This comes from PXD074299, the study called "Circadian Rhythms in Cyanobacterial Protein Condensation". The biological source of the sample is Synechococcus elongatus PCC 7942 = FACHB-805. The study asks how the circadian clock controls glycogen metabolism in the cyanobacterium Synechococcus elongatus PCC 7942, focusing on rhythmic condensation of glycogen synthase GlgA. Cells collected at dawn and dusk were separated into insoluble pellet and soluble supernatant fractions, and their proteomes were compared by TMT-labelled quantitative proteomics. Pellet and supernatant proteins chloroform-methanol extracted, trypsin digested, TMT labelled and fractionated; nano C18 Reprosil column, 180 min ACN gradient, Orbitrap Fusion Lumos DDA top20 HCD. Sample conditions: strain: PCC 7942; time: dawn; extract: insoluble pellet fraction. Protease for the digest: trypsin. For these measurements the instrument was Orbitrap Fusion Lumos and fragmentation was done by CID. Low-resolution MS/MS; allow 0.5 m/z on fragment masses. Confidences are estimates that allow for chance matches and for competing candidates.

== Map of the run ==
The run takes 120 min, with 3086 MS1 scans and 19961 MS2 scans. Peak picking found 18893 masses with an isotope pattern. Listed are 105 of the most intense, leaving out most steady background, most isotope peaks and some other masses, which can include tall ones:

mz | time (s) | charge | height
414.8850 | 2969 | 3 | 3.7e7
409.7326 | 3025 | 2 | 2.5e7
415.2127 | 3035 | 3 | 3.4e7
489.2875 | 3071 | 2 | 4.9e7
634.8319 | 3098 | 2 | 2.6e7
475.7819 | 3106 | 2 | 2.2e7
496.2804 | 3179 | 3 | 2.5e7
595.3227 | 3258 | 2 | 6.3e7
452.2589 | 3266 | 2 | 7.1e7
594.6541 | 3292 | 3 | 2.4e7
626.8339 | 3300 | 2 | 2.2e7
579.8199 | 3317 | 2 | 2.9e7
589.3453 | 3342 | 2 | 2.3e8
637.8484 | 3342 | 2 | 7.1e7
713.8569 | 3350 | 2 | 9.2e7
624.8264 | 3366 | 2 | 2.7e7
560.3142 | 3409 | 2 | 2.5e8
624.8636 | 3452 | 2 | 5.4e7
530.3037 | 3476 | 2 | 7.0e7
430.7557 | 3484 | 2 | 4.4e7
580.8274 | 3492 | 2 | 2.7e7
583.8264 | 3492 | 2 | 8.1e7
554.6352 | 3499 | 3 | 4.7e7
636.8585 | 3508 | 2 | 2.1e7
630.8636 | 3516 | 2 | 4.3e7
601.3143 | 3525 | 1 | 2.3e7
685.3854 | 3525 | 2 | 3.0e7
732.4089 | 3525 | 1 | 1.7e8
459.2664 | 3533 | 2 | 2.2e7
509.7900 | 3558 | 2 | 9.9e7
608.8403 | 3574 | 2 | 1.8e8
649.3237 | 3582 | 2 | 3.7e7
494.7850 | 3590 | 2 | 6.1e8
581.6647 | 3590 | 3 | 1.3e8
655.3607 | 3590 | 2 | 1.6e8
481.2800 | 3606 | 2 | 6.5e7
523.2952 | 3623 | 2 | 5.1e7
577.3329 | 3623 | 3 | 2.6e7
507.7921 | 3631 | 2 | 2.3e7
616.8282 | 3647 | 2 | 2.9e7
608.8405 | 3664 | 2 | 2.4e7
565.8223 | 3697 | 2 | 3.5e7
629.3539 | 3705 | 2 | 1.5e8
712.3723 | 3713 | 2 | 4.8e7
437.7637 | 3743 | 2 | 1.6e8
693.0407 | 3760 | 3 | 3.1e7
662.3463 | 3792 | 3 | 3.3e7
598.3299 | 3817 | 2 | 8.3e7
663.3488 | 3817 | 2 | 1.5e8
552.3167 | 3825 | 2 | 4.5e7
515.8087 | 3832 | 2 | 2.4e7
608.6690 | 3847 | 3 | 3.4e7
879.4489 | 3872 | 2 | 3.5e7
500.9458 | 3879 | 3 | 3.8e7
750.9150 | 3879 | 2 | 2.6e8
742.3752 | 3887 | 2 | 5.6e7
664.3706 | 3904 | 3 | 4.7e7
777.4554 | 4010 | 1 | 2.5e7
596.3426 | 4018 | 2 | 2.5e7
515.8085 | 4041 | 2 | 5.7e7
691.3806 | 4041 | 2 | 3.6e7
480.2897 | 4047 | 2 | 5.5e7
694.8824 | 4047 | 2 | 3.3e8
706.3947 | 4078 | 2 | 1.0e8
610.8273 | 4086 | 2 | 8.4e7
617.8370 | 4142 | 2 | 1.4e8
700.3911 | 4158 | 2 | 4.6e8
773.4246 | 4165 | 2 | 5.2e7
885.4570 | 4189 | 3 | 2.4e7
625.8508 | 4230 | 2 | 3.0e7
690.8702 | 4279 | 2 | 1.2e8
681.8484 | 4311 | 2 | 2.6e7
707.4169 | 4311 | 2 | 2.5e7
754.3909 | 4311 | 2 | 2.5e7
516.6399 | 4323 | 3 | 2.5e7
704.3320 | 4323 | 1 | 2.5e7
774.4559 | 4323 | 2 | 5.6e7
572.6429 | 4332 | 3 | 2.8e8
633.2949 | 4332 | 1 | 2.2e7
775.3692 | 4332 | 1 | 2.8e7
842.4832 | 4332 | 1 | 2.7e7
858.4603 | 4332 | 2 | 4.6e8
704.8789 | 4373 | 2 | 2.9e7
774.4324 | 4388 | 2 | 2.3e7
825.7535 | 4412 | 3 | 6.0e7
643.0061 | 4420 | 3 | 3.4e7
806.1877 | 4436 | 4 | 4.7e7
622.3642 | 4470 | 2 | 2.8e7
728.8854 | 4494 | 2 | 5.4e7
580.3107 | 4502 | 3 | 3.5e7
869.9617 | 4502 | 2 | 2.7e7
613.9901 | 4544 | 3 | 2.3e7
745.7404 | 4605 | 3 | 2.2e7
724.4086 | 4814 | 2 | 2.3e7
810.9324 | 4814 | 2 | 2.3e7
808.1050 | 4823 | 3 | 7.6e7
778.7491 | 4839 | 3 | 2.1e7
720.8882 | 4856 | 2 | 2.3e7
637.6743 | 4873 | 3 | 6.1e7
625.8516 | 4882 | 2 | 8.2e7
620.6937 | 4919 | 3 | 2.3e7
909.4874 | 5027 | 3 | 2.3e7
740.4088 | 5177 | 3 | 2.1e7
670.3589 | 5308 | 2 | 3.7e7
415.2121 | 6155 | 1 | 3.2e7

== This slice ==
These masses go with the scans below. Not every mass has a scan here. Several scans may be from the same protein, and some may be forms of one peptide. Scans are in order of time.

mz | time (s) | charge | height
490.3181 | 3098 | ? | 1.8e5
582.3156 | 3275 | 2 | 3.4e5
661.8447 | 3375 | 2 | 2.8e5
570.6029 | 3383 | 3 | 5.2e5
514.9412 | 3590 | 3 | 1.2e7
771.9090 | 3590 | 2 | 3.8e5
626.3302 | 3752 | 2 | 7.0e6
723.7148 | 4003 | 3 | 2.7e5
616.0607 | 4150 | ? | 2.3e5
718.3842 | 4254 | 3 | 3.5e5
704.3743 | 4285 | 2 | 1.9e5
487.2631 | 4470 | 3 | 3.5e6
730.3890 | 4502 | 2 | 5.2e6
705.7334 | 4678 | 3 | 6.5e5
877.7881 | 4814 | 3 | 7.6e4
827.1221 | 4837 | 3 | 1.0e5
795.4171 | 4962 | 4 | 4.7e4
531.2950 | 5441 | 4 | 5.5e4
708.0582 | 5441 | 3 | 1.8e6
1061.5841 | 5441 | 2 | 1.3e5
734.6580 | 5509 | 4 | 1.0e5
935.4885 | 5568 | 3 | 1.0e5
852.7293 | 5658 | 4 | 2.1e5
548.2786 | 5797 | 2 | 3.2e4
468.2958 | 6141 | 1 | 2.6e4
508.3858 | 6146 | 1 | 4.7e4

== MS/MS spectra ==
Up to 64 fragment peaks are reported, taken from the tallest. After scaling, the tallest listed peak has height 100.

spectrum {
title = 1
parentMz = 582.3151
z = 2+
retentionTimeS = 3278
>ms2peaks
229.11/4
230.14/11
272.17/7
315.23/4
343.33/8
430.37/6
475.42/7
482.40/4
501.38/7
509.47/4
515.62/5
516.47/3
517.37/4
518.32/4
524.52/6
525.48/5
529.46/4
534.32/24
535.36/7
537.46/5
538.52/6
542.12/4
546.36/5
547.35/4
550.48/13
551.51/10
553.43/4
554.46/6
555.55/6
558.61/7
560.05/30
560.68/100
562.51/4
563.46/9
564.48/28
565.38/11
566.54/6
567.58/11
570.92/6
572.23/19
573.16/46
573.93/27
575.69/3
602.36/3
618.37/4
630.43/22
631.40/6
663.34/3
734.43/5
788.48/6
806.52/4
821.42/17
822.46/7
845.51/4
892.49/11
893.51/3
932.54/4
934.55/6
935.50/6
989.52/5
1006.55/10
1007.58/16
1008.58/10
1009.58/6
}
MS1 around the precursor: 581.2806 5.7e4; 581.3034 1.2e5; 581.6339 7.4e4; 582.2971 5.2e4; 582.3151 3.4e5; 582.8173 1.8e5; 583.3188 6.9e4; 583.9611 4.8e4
Peak assignments: {"y6": 534.32, "y7 +E": 663.34, "y8 +A": 734.43, "y9 +S": 821.42, "b1 +[TMT6plex]-L": 343.33, "b2 +S": 430.37, "b3 +A": 501.38, "b4 +E": 630.43, "b6 +GT": 788.48, "b7 +G": 845.51, "b8 +S": 932.54, "b9 +G": 989.52, "y5-H2O++": 230.14, "y6-NH3": 517.37, "a1": 315.23, "a4": 602.36, "parent-H2O++": 573.16, "y6 isotope": 535.36, "b4 isotope": 631.40, "y9 isotope": 822.46}
Candidate peptides:
- [TMT6plex]-LSAEGTGSGR [very high, 99%]
From: Carboxysome shell protein CcmK4 (ccmK4, Q31RK2)

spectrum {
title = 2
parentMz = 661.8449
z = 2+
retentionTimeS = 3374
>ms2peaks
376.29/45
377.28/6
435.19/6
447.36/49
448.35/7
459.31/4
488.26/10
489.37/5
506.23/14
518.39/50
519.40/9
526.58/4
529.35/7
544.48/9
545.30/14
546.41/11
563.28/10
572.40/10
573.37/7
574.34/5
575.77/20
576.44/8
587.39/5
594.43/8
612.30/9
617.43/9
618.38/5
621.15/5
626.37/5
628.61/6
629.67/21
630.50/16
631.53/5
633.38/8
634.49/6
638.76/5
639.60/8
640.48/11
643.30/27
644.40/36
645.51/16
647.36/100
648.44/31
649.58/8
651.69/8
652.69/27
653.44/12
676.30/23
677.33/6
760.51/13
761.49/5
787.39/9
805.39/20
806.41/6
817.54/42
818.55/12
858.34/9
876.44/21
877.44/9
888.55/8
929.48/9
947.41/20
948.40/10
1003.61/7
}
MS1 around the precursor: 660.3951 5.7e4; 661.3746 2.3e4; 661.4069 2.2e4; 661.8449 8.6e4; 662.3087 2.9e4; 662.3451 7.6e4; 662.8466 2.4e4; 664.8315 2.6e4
Peak assignments: {"y1 +K[TMT6plex]": 376.29, "y2 +A": 447.36, "y3 +A": 518.39, "y4 +E": 647.36, "y5 +I": 760.51, "y6 +G": 817.54, "y7 +A": 888.55, "y8 +D": 1003.61, "b4": 435.19, "b5 +A": 506.23, "b6 +G": 563.28, "b7 +I": 676.30, "b8 +E": 805.39, "b9 +A": 876.44, "b10 +A": 947.41, "b5-H2O": 488.26, "b6-H2O": 545.30, "b8-H2O": 787.39, "b9-H2O": 858.34, "b10-H2O": 929.48, "y1 isotope": 377.28, "y2 isotope": 448.35, "y3 isotope": 519.40, "y4 isotope": 648.44, "b7 isotope": 677.33, "y5 isotope": 761.49, "b8 isotope": 806.41, "y6 isotope": 818.55, "b9 isotope": 877.44, "b10 isotope": 948.40}
Candidate peptides:
- TAM[Oxidation]DAGIEAAK[TMT6plex] [very high, 99%]
From: Carboxysome shell protein CcmK4 (ccmK4, Q31RK2)

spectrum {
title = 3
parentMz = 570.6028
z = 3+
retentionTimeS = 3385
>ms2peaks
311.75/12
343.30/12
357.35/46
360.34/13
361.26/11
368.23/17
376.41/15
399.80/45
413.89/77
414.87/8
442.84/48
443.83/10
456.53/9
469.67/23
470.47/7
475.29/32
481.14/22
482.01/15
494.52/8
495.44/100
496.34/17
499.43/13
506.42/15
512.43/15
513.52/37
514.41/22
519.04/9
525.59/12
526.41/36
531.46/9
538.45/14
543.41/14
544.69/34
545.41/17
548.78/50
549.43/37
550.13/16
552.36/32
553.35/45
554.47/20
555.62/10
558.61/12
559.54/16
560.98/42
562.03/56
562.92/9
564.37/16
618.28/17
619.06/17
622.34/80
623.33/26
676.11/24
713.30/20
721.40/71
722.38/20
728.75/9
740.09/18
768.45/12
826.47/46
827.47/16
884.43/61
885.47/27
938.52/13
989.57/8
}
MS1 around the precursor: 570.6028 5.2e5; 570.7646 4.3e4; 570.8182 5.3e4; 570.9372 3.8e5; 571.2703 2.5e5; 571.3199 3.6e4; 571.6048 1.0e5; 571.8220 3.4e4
Peak assignments: {"y3 +QGR": 360.34, "y4 +D": 475.29, "y5 +M[Oxidation]": 622.34, "y5++": 311.75, "y6 +V": 721.40, "y7 +Y": 884.43, "y7++": 442.84, "y8++ +I": 499.43, "b3 +[TMT6plex]-HAD": 553.35, "b4 +C[Carbamidomethyl]": 713.30, "b4++": 357.35, "b5 +I": 826.47, "b5++": 413.89, "b6 +Y": 989.57, "b6++": 495.44, "b7++ +V": 544.69, "b8++ +M[Oxidation]": 618.28, "b9++ +D": 676.11, "b10++ +Q": 740.09, "b11++ +G": 768.45, "b3 isotope": 554.47, "y5 isotope": 623.33, "y6 isotope": 722.38, "b5 isotope": 827.47, "y7 isotope": 885.47}
Candidate peptides:
- [TMT6plex]-HADC[Carbamidomethyl]IYVM[Oxidation]DQGR [very high, 99%]
From: ATPase (Synpcc7942_2109, Q31LD0)

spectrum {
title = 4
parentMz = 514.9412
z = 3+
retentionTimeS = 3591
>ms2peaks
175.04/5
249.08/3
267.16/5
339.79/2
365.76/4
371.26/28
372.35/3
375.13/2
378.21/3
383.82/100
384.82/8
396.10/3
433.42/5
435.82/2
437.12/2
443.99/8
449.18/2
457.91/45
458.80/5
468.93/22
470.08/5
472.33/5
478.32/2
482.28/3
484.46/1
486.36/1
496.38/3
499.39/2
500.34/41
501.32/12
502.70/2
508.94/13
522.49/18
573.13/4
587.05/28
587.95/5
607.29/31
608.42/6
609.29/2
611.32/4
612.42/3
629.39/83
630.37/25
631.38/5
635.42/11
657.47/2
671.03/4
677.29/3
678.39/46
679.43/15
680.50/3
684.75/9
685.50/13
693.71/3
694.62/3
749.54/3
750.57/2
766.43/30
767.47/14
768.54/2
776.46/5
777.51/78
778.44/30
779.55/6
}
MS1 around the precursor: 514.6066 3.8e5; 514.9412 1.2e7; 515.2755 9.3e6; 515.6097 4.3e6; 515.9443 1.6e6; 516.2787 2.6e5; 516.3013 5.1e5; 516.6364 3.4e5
Peak assignments: {"y3 +PVR": 371.26, "y4 +E": 500.34, "y5 +E": 629.39, "y6 +H": 766.43, "y6++": 383.82, "y7++ +V": 433.42, "y8++ +A": 468.93, "b2 +[TMT6plex]-TF": 478.32, "b4 +EA": 678.39, "b5 +V": 777.51, "b6++ +H": 457.91, "b7++ +E": 522.49, "b8++ +E": 587.05, "b9++ +P": 635.42, "b10++ +V": 684.75, "y4-H2O": 482.28, "b3 or y10++": 607.29, "parent-H2O+++": 508.94, "y3 isotope": 372.35, "y4 isotope": 501.32, "y5 isotope": 630.37, "b4 isotope": 679.43, "y6 isotope": 767.47, "b5 isotope": 778.44}
Candidate peptides:
- [TMT6plex]-TFEAVHEEPVR [very high, 99%]
From: DUF3086 domain-containing protein (Synpcc7942_0380, Q31RA7)

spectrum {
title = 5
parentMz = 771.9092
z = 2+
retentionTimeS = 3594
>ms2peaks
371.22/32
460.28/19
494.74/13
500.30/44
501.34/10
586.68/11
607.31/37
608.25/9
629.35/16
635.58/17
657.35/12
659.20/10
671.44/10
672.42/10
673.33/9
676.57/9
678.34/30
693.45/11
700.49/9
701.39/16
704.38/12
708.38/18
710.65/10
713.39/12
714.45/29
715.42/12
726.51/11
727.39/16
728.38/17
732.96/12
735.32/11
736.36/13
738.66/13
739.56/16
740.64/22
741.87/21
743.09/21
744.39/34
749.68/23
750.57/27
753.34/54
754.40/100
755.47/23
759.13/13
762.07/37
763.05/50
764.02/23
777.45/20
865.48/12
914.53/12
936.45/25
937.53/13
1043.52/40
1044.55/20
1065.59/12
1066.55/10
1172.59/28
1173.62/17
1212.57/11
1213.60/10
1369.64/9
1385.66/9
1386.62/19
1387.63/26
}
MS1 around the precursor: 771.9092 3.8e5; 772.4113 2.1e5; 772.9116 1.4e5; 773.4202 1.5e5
The same neutral mass as scan 4, at another charge and at about the same time. Shared peaks include that scan's b4, b5, y3, y4 and y5.
Peak assignments: {"y3 +PVR": 371.22, "y4 +E": 500.30, "y5 +E": 629.35, "y7 +VH": 865.48, "y8 +A": 936.45, "y9 +E": 1065.59, "y10 +F": 1212.57, "b3 +[TMT6plex]-TFE": 607.31, "b4 +A": 678.34, "b5 +V": 777.45, "b6 +H": 914.53, "b7 +E": 1043.52, "b8 +E": 1172.59, "b2-H2O": 460.28, "parent-H2O++": 763.05, "y4 isotope": 501.34, "b3 isotope": 608.25, "y8 isotope": 937.53, "b7 isotope": 1044.55, "y9 isotope": 1066.55, "b8 isotope": 1173.62, "y10 isotope": 1213.60}
Candidate peptides:
- [TMT6plex]-TFEAVHEEPVR [very high, 99%]
From: DUF3086 domain-containing protein (Synpcc7942_0380, Q31RA7)

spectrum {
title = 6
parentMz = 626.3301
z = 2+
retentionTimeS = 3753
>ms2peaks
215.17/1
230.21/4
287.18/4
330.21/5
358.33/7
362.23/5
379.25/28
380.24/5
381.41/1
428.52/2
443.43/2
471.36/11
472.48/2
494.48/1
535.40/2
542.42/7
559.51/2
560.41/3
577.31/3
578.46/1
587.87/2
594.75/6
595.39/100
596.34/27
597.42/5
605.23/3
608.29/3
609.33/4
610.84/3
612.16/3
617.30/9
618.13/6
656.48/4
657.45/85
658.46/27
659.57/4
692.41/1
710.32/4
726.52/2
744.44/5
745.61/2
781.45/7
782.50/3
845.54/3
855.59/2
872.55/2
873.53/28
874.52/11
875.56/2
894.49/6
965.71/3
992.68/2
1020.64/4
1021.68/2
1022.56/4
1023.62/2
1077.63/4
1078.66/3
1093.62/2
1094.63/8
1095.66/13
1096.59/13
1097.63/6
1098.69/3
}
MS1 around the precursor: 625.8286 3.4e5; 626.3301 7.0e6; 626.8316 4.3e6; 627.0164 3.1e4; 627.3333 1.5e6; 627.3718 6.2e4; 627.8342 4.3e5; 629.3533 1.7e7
Peak assignments: {"y3 +FGR": 379.25, "y5 +SE": 595.39, "y6 +D": 710.32, "y7 +A": 781.45, "y8 +I": 894.49, "b1 +[TMT6plex]-G": 287.18, "b2 +A": 358.33, "b3 +I": 471.36, "b4 +A": 542.42, "b5 +D": 657.45, "b6 +S": 744.44, "b7 +E": 873.53, "b8 +F": 1020.64, "b9 +G": 1077.63, "y3-NH3": 362.23, "y5-H2O": 577.31, "y6-H2O": 692.41, "b6-H2O": 726.52, "b7-H2O": 855.59, "a2": 330.21, "a3": 443.43, "a7": 845.54, "parent-H2O++": 617.30, "y3 isotope": 380.24, "b3 isotope": 472.48, "y5 isotope": 596.34, "b5 isotope": 658.46, "b6 isotope": 745.61, "y7 isotope": 782.50, "b7 isotope": 874.52, "b8 isotope": 1021.68}
Candidate peptides:
- [TMT6plex]-GAIADSEFGR [very high, 99%]
From: Probable anion transporting ATPase (Synpcc7942_2085, Q31LF4)

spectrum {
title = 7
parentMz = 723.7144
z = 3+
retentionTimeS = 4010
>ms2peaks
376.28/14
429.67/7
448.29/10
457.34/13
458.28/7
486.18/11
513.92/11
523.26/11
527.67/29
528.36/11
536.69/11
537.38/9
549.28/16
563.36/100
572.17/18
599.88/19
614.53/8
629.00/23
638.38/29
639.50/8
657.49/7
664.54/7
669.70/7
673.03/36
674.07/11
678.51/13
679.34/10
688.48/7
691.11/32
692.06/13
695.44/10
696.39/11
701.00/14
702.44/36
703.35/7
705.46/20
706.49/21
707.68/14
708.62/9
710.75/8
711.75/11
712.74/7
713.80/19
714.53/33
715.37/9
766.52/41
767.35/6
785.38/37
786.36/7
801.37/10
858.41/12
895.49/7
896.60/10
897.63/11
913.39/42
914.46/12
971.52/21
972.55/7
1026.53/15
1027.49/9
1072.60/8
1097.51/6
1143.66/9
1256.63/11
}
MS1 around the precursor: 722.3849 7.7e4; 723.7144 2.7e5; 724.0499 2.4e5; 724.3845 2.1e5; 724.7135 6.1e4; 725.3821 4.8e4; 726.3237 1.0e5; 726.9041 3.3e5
Peak assignments: {"y1 +K[TMT6plex]": 376.28, "y2 +M[Oxidation]": 523.26, "y3 +D": 638.38, "y4 +M[Oxidation]": 785.38, "y5 +Q": 913.39, "y6 +L": 1026.53, "y6++": 513.92, "y7 +A": 1097.51, "y7++": 549.28, "y8++ +T": 599.88, "b3 +[TMT6plex]-VAG": 457.34, "b6 +TDQ": 801.37, "b7 +G": 858.41, "b8 +I": 971.52, "b8++": 486.18, "b9 +T": 1072.60, "b10 +A": 1143.66, "b11 +L": 1256.63, "b11++": 629.00, "b13++ +QM[Oxidation]": 766.52, "b15++ +DM[Oxidation]": 897.63, "y5-H2O": 895.49, "b10-H2O++": 563.36, "y3 isotope": 639.50, "y4 isotope": 786.36, "y5 isotope": 914.46, "b8 isotope": 972.55, "y6 isotope": 1027.49}
Candidate peptides:
- [TMT6plex]-VAGTDQGITALQM[Oxidation]DM[Oxidation]K[TMT6plex] [very high, 99%]
From: Polyribonucleotide nucleotidyltransferase (pnp, Q31KE9)

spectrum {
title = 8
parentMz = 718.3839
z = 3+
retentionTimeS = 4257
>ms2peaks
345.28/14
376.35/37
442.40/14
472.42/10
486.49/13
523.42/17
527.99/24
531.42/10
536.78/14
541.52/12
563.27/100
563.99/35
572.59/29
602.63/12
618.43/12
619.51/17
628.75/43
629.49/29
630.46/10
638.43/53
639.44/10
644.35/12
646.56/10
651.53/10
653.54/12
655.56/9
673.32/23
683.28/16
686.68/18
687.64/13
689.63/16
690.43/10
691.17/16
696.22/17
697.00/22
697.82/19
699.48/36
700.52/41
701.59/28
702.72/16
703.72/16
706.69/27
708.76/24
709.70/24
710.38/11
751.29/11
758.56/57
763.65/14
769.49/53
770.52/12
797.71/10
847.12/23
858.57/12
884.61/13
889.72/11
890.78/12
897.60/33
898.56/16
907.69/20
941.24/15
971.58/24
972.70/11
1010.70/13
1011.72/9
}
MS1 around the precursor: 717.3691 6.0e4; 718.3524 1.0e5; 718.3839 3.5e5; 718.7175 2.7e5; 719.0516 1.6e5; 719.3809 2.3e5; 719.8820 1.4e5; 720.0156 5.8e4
Against scan 7, this peptide measures about 15.99 Da lighter. The peaks in common include scan 7's b7, b8, b8++, b11++, y1, y2 and y3. Shifted by that mass, divided by the ion's charge: that scan's b13++ to 758.56, b15++ to 889.72, y4 to 769.49, y5 to 897.60, y6 to 1010.70.
Peak assignments: {"y1 +K[TMT6plex]": 376.35, "y2 +M[Oxidation]": 523.42, "y3 +D": 638.43, "y4 +M": 769.49, "y5 +Q": 897.60, "y6 +L": 1010.70, "b7": 858.57, "b8 +I": 971.58, "b8++": 486.49, "b10++ +TA": 572.59, "b11++ +L": 628.75, "b13++ +QM": 758.56, "b15++ +DM[Oxidation]": 889.72, "y3 isotope": 639.44, "y4 isotope": 770.52, "y5 isotope": 898.56, "b8 isotope": 972.70, "y6 isotope": 1011.72}
Candidate peptides:
- [TMT6plex]-VAGTDQGITALQMDM[Oxidation]K[TMT6plex] [very high, 99%]
From: Polyribonucleotide nucleotidyltransferase (pnp, Q31KE9)

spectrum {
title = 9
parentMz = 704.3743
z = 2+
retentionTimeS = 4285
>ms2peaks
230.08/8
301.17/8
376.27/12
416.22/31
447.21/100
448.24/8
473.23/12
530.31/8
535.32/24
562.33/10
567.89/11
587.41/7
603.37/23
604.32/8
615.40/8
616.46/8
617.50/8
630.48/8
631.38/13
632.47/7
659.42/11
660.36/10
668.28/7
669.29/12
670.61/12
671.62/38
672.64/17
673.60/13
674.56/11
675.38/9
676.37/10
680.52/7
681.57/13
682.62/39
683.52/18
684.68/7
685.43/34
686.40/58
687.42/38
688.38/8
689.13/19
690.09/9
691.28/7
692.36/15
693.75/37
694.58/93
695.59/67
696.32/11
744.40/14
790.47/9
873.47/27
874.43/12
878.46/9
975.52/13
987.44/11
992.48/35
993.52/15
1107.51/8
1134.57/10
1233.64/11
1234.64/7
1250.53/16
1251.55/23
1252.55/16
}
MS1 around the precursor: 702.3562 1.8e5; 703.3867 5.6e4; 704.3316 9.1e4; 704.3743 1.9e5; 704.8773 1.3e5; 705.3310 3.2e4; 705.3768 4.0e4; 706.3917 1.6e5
Peak assignments: {"y4": 535.32, "y7 +TLE": 878.46, "y8 +N": 992.48, "y9 +D": 1107.51, "b1 +[TMT6plex]-A": 301.17, "b2 +D": 416.22, "b3 +N": 530.31, "b4 +T": 631.38, "b5 +L": 744.40, "b6 +E": 873.47, "b7 +N": 987.44, "b8 +F": 1134.57, "b9 +V": 1233.64, "y8-NH3": 975.52, "a4": 603.37, "b6 isotope": 874.43, "y8 isotope": 993.52, "b9 isotope": 1234.64}
Candidate peptides:
- [TMT6plex]-ADNTLENFVR [very high, 99%]
From: Polyribonucleotide nucleotidyltransferase (pnp, Q31KE9)

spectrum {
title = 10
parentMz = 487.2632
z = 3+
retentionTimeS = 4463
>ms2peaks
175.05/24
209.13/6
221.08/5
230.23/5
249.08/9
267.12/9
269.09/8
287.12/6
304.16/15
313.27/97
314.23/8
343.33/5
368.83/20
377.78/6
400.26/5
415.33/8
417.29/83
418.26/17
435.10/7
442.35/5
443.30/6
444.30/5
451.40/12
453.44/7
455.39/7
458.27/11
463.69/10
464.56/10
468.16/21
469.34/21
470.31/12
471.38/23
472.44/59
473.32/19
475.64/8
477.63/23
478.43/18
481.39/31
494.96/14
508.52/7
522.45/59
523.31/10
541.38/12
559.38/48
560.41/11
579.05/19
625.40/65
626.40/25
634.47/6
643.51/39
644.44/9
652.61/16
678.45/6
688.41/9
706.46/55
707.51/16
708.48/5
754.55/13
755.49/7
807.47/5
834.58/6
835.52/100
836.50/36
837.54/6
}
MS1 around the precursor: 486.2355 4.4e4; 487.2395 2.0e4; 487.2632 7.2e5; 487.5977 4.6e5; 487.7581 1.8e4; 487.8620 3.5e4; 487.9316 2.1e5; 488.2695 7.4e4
Peak assignments: {"y1 +R": 175.05, "y2 +E": 304.16, "y3 +L": 417.29, "y5 +HA": 625.40, "y5++": 313.27, "y6 +E": 754.55, "y6++": 377.78, "y7++ +F": 451.40, "y8++ +S": 494.96, "b1 +[TMT6plex]-L": 343.33, "b2 +E": 472.44, "b4 +SF": 706.46, "b5 +E": 835.52, "b7++ +HA": 522.45, "b8++ +L": 579.05, "b9++ +E": 643.51, "y3-NH3": 400.26, "y6-H2O++": 368.83, "b3-H2O": 541.38, "b4-H2O": 688.41, "b9-H2O++": 634.47, "a4": 678.45, "b3 or y9++": 559.38, "parent-H2O+++": 481.39, "b2 isotope": 473.32, "y5 isotope": 626.40, "b4 isotope": 707.51, "y6 isotope": 755.49, "b5 isotope": 836.50}
Candidate peptides:
- [TMT6plex]-LESFEHALER [very high, 99%]
From: Threonine synthase (Synpcc7942_1782, Q31MA7)

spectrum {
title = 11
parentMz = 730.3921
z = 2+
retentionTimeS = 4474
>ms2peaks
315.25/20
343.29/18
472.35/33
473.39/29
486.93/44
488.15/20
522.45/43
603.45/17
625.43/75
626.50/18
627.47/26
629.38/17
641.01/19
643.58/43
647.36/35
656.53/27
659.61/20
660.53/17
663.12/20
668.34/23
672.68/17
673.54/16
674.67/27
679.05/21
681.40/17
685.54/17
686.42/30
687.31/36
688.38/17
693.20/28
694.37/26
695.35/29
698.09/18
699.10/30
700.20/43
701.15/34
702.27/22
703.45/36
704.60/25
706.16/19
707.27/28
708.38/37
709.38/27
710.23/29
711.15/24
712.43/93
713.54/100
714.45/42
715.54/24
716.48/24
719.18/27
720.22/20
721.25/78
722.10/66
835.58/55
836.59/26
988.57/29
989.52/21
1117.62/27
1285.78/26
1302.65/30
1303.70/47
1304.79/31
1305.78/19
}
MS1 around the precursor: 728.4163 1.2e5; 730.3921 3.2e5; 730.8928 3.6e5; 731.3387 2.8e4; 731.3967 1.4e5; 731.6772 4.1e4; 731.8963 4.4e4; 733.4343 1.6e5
The same neutral mass as scan 10, at another charge and at about the same time. Shared peaks include scan 10's b1, b2, b5, b7++, b9++ and y5.
Peak assignments: {"y5": 625.43, "y8 +SFE": 988.57, "y9 +E": 1117.62, "b1 +[TMT6plex]-L": 343.29, "b2 +E": 472.35, "b5 +SFE": 835.58, "b6++ +H": 486.93, "b7++ +A": 522.45, "b9 +LE": 1285.78, "b9++": 643.58, "a1": 315.25, "parent-H2O++": 721.25, "y5 isotope": 626.50, "b5 isotope": 836.59, "y8 isotope": 989.52}
Candidate peptides:
- [TMT6plex]-LESFEHALER [very high, 99%]
From: Threonine synthase (Synpcc7942_1782, Q31MA7)

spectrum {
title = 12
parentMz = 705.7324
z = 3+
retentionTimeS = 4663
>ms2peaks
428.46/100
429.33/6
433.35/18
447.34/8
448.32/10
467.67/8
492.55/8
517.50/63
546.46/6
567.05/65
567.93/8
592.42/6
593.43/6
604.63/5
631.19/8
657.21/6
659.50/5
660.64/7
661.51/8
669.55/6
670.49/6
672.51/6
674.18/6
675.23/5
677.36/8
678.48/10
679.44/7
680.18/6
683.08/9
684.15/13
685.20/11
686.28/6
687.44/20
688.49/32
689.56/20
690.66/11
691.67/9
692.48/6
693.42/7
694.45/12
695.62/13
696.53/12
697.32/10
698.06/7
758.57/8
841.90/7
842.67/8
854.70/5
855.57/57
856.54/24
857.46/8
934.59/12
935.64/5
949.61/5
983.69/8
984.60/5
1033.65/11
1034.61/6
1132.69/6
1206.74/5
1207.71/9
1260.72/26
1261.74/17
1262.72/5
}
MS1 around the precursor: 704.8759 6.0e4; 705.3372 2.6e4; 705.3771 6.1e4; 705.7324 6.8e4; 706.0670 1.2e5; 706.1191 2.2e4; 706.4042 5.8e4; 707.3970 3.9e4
Peak assignments: {"y2 +GK[TMT6plex]": 433.35, "y3 +I": 546.46, "y4 +D": 661.51, "y5 +P": 758.57, "y6 +P": 855.57, "y6++": 428.46, "y7 +Q": 983.69, "y7++": 492.55, "b4": 659.50, "b6 +FQ": 934.59, "b7 +V": 1033.65, "b7++": 517.50, "b8 +V": 1132.69, "b8++": 567.05, "b9 +Q": 1260.72, "b9++": 631.19, "b13++": 841.90, "b10-H2O++": 670.49, "y6 isotope": 856.54, "b6 isotope": 935.64, "y7 isotope": 984.60, "b7 isotope": 1034.61, "b9 isotope": 1261.74}
Candidate peptides:
- [TMT6plex]-SNLDFQVVQPPDIGK[TMT6plex] [very high, 99%]
From: Uncharacterized protein (Synpcc7942_0682, Q31QF5)

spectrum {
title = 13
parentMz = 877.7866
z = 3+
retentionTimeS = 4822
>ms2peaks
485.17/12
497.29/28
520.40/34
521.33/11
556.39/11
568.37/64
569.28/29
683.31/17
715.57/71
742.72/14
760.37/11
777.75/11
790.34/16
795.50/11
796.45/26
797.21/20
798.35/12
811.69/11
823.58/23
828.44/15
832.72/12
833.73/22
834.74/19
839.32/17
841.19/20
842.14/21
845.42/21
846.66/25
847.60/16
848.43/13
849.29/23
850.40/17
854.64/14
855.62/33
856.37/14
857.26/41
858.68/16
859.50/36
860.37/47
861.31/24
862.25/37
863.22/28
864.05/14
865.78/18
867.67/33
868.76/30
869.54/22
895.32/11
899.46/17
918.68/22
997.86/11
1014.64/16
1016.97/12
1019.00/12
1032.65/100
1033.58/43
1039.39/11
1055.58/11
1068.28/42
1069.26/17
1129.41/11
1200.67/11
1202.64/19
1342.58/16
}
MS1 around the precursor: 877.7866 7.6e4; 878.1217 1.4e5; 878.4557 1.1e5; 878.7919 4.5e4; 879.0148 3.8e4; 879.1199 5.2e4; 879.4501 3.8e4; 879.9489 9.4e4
Peak assignments: {"y4": 497.29, "y5 +A": 568.37, "y8 +VID": 895.32, "y9 +C[Carbamidomethyl]": 1055.58, "y10 +F": 1202.64, "y14++": 854.64, "b7++": 520.40, "b10++ +QFD": 715.57, "b15++": 1032.65, "b16++ +A": 1068.28, "y6 or b4": 683.31, "y7 or b5": 796.45, "y15++ or b13++": 918.68, "y5 isotope": 569.28}
Candidate peptides:
- [TMT6plex]-RLSPLQDQFDFC[Carbamidomethyl]VIDAPPQR [very high, 99%]
From: Maintenance of carboxysome distribution protein A (mcdA, Q8GJM5)

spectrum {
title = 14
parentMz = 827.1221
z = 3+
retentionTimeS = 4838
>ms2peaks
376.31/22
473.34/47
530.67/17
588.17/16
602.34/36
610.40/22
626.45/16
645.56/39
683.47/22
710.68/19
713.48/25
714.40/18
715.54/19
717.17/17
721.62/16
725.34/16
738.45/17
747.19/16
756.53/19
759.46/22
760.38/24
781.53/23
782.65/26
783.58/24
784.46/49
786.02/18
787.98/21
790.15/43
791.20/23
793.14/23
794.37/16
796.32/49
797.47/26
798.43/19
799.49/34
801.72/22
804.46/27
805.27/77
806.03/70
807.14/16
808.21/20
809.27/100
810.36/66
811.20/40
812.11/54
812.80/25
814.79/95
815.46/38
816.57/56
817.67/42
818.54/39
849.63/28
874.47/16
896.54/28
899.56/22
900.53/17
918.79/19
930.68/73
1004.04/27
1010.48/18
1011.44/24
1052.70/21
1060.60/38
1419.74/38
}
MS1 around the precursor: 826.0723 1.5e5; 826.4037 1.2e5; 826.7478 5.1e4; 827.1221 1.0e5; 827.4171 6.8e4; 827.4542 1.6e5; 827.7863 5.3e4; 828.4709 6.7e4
Peak assignments: {"y1 +K[TMT6plex]": 376.31, "y2 +P": 473.34, "y3 +E": 602.34, "y4 +I": 715.54, "y5 +T": 816.57, "y7 +PF": 1060.60, "y16++": 1011.44, "b9++": 610.40, "b11 +AE": 1419.74, "b11++": 710.68, "b16++": 1004.04, "b17++ +P": 1052.70, "y5-NH3": 799.49, "b15-H2O++": 930.68}
Candidate peptides:
- [TMT6plex]-TQEAVQGYIAEPFTIEPK[TMT6plex] [very high, 99%]
From: Threonine synthase (Synpcc7942_1782, Q31MA7)

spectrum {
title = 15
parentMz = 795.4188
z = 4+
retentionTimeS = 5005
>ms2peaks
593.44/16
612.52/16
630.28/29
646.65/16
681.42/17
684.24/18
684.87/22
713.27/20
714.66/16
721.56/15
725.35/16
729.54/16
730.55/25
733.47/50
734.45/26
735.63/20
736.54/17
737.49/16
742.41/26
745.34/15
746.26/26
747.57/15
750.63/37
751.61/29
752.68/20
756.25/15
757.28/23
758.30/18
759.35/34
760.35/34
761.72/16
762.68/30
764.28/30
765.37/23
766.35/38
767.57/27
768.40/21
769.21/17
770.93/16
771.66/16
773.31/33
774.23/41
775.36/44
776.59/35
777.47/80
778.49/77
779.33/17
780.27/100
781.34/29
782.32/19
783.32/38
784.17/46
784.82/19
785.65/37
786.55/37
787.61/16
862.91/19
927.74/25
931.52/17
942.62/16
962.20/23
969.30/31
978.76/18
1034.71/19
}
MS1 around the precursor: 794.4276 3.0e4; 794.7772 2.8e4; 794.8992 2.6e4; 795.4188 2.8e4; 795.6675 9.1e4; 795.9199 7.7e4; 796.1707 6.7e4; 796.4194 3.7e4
Peak assignments: {"y5": 593.44, "b12++": 927.74, "b14++ +TL": 1034.71}
Candidate peptides:
- [TMT6plex]-QLK[TMT6plex]PEEYTTGTFTLSNLGM[Oxidation]FGVDR [high, 90%]
From: Dihydrolipoamide acetyltransferase component of pyruvate dehydrogenase complex (Synpcc7942_1068, Q31PC1)

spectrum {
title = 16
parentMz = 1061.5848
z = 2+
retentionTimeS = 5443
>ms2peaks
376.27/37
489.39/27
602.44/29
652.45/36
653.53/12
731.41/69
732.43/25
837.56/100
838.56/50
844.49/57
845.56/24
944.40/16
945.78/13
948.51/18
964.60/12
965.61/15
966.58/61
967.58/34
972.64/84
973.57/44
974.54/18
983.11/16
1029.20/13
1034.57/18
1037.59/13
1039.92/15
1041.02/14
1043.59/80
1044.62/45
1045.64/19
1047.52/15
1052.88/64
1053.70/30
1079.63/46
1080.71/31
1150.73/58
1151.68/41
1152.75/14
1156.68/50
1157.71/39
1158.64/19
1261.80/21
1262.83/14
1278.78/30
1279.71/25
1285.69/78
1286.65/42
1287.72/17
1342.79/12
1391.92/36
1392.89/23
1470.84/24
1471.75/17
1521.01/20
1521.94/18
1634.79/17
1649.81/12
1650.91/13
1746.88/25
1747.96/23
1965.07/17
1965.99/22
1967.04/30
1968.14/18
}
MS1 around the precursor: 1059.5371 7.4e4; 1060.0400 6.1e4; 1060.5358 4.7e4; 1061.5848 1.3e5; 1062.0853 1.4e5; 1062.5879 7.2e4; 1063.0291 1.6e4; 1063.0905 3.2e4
Peak assignments: {"y1 +K[TMT6plex]": 376.27, "y2 +L": 489.39, "y3 +Y": 652.45, "y5 +GQ": 837.56, "y6 +E": 966.58, "y7 +L": 1079.63, "y8 +A": 1150.73, "y9 +Q": 1278.78, "y10 +L": 1391.92, "y11 +E": 1521.01, "y12 +E": 1649.81, "b3 +[TMT6plex]-GWE": 602.44, "b4 +E": 731.41, "b5 +L": 844.49, "b6 +Q": 972.64, "b7 +A": 1043.59, "b8 +L": 1156.68, "b9 +E": 1285.69, "b10 +G": 1342.79, "b11 +Q": 1470.84, "b13 +YL": 1746.88, "y6-H2O": 948.51, "y9-NH3": 1261.80, "parent-H2O++": 1052.88, "y3 isotope": 653.53, "b4 isotope": 732.43, "y5 isotope": 838.56, "b5 isotope": 845.56, "y6 isotope": 967.58, "b6 isotope": 973.57, "b7 isotope": 1044.62, "y7 isotope": 1080.71, "y8 isotope": 1151.68, "b8 isotope": 1157.71, "y9-NH3 isotope": 1262.83, "y9 isotope": 1279.71, "b9 isotope": 1286.65, "y10 isotope": 1392.89, "b11 isotope": 1471.75, "y11 isotope": 1521.94, "y12 isotope": 1650.91, "b13 isotope": 1747.96}
Candidate peptides:
- [TMT6plex]-GWEELQALEGQYLK[TMT6plex] [very high, 99%]
From: Probable anion transporting ATPase (Synpcc7942_2085, Q31LF4)

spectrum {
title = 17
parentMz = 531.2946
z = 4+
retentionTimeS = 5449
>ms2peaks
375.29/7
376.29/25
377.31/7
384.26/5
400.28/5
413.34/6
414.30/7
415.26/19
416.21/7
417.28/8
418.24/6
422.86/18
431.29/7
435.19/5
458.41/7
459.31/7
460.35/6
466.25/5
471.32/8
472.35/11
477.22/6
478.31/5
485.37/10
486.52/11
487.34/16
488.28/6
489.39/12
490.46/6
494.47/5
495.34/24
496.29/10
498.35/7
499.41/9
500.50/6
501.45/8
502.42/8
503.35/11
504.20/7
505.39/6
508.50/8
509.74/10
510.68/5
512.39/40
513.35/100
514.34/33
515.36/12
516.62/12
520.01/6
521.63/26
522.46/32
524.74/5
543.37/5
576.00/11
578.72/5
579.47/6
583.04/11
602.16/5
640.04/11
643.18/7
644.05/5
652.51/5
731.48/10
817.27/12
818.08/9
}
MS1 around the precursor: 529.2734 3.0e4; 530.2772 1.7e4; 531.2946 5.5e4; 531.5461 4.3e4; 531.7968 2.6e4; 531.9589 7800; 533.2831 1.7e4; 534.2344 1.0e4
Same neutral mass as scan 16, at another charge and at about the same time. Recurring here: scan 16's b4, y1, y2 and y3.
Peak assignments: {"y1 +K[TMT6plex]": 376.29, "y2 +L": 489.39, "y3 +Y": 652.51, "y8++": 576.00, "y9++ +Q": 640.04, "b4": 731.48, "b7++ +LQA": 522.46, "y2-NH3": 472.35, "b7-H2O++": 513.35, "y1 isotope": 377.31}
Candidate peptides:
- [TMT6plex]-GWEELQALEGQYLK[TMT6plex] [high, 90%]
From: Probable anion transporting ATPase (Synpcc7942_2085, Q31LF4)

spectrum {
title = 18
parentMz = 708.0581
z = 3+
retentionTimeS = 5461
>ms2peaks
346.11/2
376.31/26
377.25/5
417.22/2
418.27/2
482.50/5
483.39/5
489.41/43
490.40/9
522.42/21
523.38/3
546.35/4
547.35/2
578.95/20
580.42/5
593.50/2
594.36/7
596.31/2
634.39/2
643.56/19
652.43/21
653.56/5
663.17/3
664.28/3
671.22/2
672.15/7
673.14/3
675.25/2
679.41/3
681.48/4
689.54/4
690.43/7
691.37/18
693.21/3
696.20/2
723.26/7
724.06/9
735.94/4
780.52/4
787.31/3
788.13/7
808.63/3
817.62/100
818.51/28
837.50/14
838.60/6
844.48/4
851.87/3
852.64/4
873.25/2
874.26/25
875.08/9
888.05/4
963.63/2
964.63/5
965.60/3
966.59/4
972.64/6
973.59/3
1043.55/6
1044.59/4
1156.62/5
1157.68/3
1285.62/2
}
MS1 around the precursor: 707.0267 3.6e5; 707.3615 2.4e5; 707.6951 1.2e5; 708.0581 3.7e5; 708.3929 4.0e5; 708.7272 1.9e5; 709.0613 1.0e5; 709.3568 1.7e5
Same neutral mass as scan 16, in a different charge state and at about the same time. The peaks in common include scan 16's b7, b8, b9, y1, y2, y3, y5 and y6.
Peak assignments: {"y1 +K[TMT6plex]": 376.31, "y2 +L": 489.41, "y3 +Y": 652.43, "y4 +Q": 780.52, "y5 +G": 837.50, "y6 +E": 966.59, "b5": 844.48, "b6 +Q": 972.64, "b7 +A": 1043.55, "b7++": 522.42, "b8 +L": 1156.62, "b8++": 578.95, "b9 +E": 1285.62, "b9++": 643.56, "b11++ +GQ": 735.94, "b12++ +Y": 817.62, "b13++ +L": 874.26, "y1 isotope": 377.25, "y2 isotope": 490.40, "y3 isotope": 653.56, "y5 isotope": 838.60, "b6 isotope": 973.59, "b7 isotope": 1044.59, "b8 isotope": 1157.68}
Candidate peptides:
- [TMT6plex]-GWEELQALEGQYLK[TMT6plex] [very high, 99%]
From: Probable anion transporting ATPase (Synpcc7942_2085, Q31LF4)

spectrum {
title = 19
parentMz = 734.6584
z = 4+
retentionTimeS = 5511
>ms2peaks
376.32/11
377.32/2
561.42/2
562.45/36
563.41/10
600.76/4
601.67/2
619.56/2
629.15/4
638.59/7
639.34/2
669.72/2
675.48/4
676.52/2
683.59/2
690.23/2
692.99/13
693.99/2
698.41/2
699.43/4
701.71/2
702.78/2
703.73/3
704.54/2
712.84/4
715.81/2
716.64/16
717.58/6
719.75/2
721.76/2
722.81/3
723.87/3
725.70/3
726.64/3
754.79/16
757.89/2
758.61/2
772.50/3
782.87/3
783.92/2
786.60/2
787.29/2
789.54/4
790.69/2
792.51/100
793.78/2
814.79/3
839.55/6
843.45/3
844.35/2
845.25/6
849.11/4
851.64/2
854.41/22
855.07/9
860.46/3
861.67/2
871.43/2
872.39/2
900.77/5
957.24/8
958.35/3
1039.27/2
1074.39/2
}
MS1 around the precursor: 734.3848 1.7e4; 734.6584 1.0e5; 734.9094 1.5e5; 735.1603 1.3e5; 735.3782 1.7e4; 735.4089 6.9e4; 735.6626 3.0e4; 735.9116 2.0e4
Peak assignments: {"y1 +K[TMT6plex]": 376.32, "y2 +W": 562.45, "y3 +L": 675.48, "y4 +N": 789.54, "b5": 699.43, "b16++": 957.24, "b17+++ +Y": 692.99, "b18+++ +A": 716.64, "b19+++ +N": 754.79, "b20+++ +L": 792.51, "b21+++ +W": 854.41, "y4-NH3": 772.50, "y1 isotope": 377.32, "y2 isotope": 563.41, "y4 isotope": 790.69}
Candidate peptides:
- [TMT6plex]-LVEAGHHDELLALDGLYANLWK[TMT6plex] [very high, 99%]
From: ATPase (Synpcc7942_2109, Q31LD0)

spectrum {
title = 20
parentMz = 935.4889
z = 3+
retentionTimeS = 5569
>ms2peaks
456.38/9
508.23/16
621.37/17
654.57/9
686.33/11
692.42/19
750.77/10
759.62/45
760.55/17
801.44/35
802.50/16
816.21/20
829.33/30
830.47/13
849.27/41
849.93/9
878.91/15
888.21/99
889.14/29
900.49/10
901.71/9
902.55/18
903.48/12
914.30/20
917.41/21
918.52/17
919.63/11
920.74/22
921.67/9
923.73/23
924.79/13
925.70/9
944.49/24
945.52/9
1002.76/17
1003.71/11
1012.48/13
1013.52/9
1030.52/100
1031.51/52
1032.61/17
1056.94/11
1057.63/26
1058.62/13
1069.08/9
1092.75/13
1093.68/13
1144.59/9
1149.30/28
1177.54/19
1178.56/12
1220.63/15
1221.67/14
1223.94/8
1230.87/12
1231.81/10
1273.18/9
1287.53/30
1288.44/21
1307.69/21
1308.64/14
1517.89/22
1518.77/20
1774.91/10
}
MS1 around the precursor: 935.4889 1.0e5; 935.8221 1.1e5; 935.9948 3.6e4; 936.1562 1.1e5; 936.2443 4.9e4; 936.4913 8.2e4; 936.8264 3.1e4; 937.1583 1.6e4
Peak assignments: {"y4": 508.23, "y5 +L": 621.37, "y6 +A": 692.42, "y7 +H": 829.33, "y8 +D": 944.49, "y9 +L": 1057.63, "y10 +Y": 1220.63, "y11 +S": 1307.69, "y11++": 654.57, "y13 +PL": 1517.89, "y13++": 759.62, "y15 +PC[Carbamidomethyl]": 1774.91, "y15++": 888.21, "y17++ +TQ": 1002.76, "b2 +[TMT6plex]-LI": 456.38, "b4 +TE": 686.33, "b5 +D": 801.44, "b6 +T": 902.55, "b7 +Q": 1030.52, "b16++": 1056.94, "b17++ +A": 1092.75, "b18++ +L": 1149.30, "b19++ +Y": 1230.87, "y15-H2O++": 878.91, "b7-H2O": 1012.48, "b20++ or b9": 1287.53, "b5 isotope": 802.50, "y7 isotope": 830.47, "b6 isotope": 903.48, "y8 isotope": 945.52, "b7 isotope": 1031.51, "y9 isotope": 1058.62, "y10 isotope": 1221.67, "y11 isotope": 1308.64, "y13 isotope": 1518.77}
Candidate peptides:
- [TMT6plex]-LITEDTQPC[Carbamidomethyl]PLSYLDHALYLGR [very high, 99%]
From: Ap-4-A phosphorylase II-like protein (SEF0040, Q8KPQ5)

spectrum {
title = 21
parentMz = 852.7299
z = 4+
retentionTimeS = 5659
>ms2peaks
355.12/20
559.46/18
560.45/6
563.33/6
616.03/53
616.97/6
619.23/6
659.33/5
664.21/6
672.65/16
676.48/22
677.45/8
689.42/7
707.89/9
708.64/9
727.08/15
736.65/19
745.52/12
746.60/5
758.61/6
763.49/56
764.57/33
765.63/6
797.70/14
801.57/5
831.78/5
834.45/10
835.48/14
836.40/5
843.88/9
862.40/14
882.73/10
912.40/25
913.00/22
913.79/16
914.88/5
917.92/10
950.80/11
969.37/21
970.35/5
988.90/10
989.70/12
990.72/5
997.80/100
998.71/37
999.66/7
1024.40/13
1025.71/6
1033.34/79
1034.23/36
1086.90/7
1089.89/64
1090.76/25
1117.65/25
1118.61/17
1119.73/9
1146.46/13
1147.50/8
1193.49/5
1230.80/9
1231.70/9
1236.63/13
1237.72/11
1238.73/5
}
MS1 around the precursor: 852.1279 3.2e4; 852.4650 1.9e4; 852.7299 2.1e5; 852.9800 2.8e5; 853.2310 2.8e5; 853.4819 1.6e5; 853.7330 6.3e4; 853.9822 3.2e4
Peak assignments: {"y5": 559.46, "y11": 1236.63, "y12++ +K[TMT6plex]": 797.70, "y13++ +E": 862.40, "y14++ +T": 912.40, "y15++ +L": 969.37, "y16++ +G": 997.80, "y17++ +A": 1033.34, "y17+++": 689.42, "y18++ +L": 1089.89, "y18+++": 727.08, "y19++ +I": 1146.46, "y22+++ +PEQ": 882.73, "b3 +[TMT6plex]-LGY": 563.33, "b4 +L": 676.48, "b5 +S": 763.49, "b7 +PE": 989.70, "b8 +Q": 1117.65, "b9 +I": 1230.80, "b9++": 616.03, "b12++ +LAG": 736.65, "b14++ +LT": 843.88, "b16++ +EK[TMT6plex]": 1086.90, "b22+++": 950.80, "b5-H2O": 745.52, "y9 or y17-H2O++": 1024.40, "y5 isotope": 560.45, "b4 isotope": 677.45, "b5-H2O isotope": 746.60, "b5 isotope": 764.57, "b7 isotope": 990.72, "b8 isotope": 1118.61, "y11 isotope": 1237.72}
Candidate peptides:
- [TMT6plex]-LGYLSPEQILAGLTEK[TMT6plex]PDDNHVILTGR [very high, 99%]
From: Cob(I)yrinic acid a,c-diamide adenosyltransferase (Synpcc7942_0957, Q31PN2)

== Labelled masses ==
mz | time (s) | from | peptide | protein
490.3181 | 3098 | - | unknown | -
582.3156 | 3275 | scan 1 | [TMT6plex]-LSAEGTGSGR | ccmK4
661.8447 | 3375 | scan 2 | TAM[Oxidation]DAGIEAAK[TMT6plex] | ccmK4
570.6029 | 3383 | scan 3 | [TMT6plex]-HADC[Carbamidomethyl]IYVM[Oxidation]DQGR | ATPase (Q31LD0)
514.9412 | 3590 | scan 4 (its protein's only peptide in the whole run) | [TMT6plex]-TFEAVHEEPVR | DUF3086 domain-containing protein (Q31RA7) (rests on one peptide)
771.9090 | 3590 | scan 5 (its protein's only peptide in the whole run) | [TMT6plex]-TFEAVHEEPVR | DUF3086 domain-containing protein (Q31RA7) (rests on one peptide)
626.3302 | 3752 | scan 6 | [TMT6plex]-GAIADSEFGR | Probable anion transporting ATPase (Q31LF4)
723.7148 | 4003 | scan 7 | [TMT6plex]-VAGTDQGITALQM[Oxidation]DM[Oxidation]K[TMT6plex] | pnp
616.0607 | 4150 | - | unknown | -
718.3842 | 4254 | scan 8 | [TMT6plex]-VAGTDQGITALQMDM[Oxidation]K[TMT6plex] | pnp
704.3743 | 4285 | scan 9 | [TMT6plex]-ADNTLENFVR | pnp
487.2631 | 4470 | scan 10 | [TMT6plex]-LESFEHALER | Threonine synthase (Q31MA7)
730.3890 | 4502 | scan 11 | [TMT6plex]-LESFEHALER | Threonine synthase (Q31MA7)
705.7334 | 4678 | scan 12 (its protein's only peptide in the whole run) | [TMT6plex]-SNLDFQVVQPPDIGK[TMT6plex] | Uncharacterized protein (Q31QF5) (rests on one peptide)
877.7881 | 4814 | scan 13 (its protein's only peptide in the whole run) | [TMT6plex]-RLSPLQDQFDFC[Carbamidomethyl]VIDAPPQR | mcdA (rests on one peptide)
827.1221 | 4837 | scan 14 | [TMT6plex]-TQEAVQGYIAEPFTIEPK[TMT6plex] | Threonine synthase (Q31MA7)
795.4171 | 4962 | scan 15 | [TMT6plex]-QLK[TMT6plex]PEEYTTGTFTLSNLGM[Oxidation]FGVDR | Dihydrolipoamide acetyltransferase component of pyruvate dehydrogenase complex (Q31PC1)
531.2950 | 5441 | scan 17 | [TMT6plex]-GWEELQALEGQYLK[TMT6plex] | Probable anion transporting ATPase (Q31LF4)
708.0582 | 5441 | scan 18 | [TMT6plex]-GWEELQALEGQYLK[TMT6plex] | Probable anion transporting ATPase (Q31LF4)
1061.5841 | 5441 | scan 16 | [TMT6plex]-GWEELQALEGQYLK[TMT6plex] | Probable anion transporting ATPase (Q31LF4)
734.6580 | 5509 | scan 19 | [TMT6plex]-LVEAGHHDELLALDGLYANLWK[TMT6plex] | ATPase (Q31LD0)
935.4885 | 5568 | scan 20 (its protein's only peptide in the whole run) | [TMT6plex]-LITEDTQPC[Carbamidomethyl]PLSYLDHALYLGR | Ap-4-A phosphorylase II-like protein (Q8KPQ5) (rests on one peptide)
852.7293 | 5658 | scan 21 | [TMT6plex]-LGYLSPEQILAGLTEK[TMT6plex]PDDNHVILTGR | Cob(I)yrinic acid a,c-diamide adenosyltransferase (Q31PN2)
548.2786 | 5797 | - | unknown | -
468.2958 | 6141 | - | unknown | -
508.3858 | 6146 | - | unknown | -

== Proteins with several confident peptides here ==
- Scans 1 and 2: 2 peptides of Carboxysome shell protein CcmK4 (ccmK4, Q31RK2). These scans cover residues 56-66 and 103-112 of its 113 residues.
- Scans 3 and 19: 2 peptides of ATPase (Synpcc7942_2109, Q31LD0). These scans cover residues 547-580 of its 591 residues.
- Scans 6, 16, 17 and 18: 2 peptides of Probable anion transporting ATPase (Synpcc7942_2085, Q31LF4). These scans cover residues 77-90 and 157-166 of its 358 residues.
- Scans 7, 8 and 9: 2 peptides of Polyribonucleotide nucleotidyltransferase (pnp, Q31KE9). These scans cover residues 236-245 and 504-519 of its 716 residues.
- Scans 10, 11 and 14: 2 peptides of Threonine synthase (Synpcc7942_1782, Q31MA7). These scans cover residues 389-416 of its 430 residues.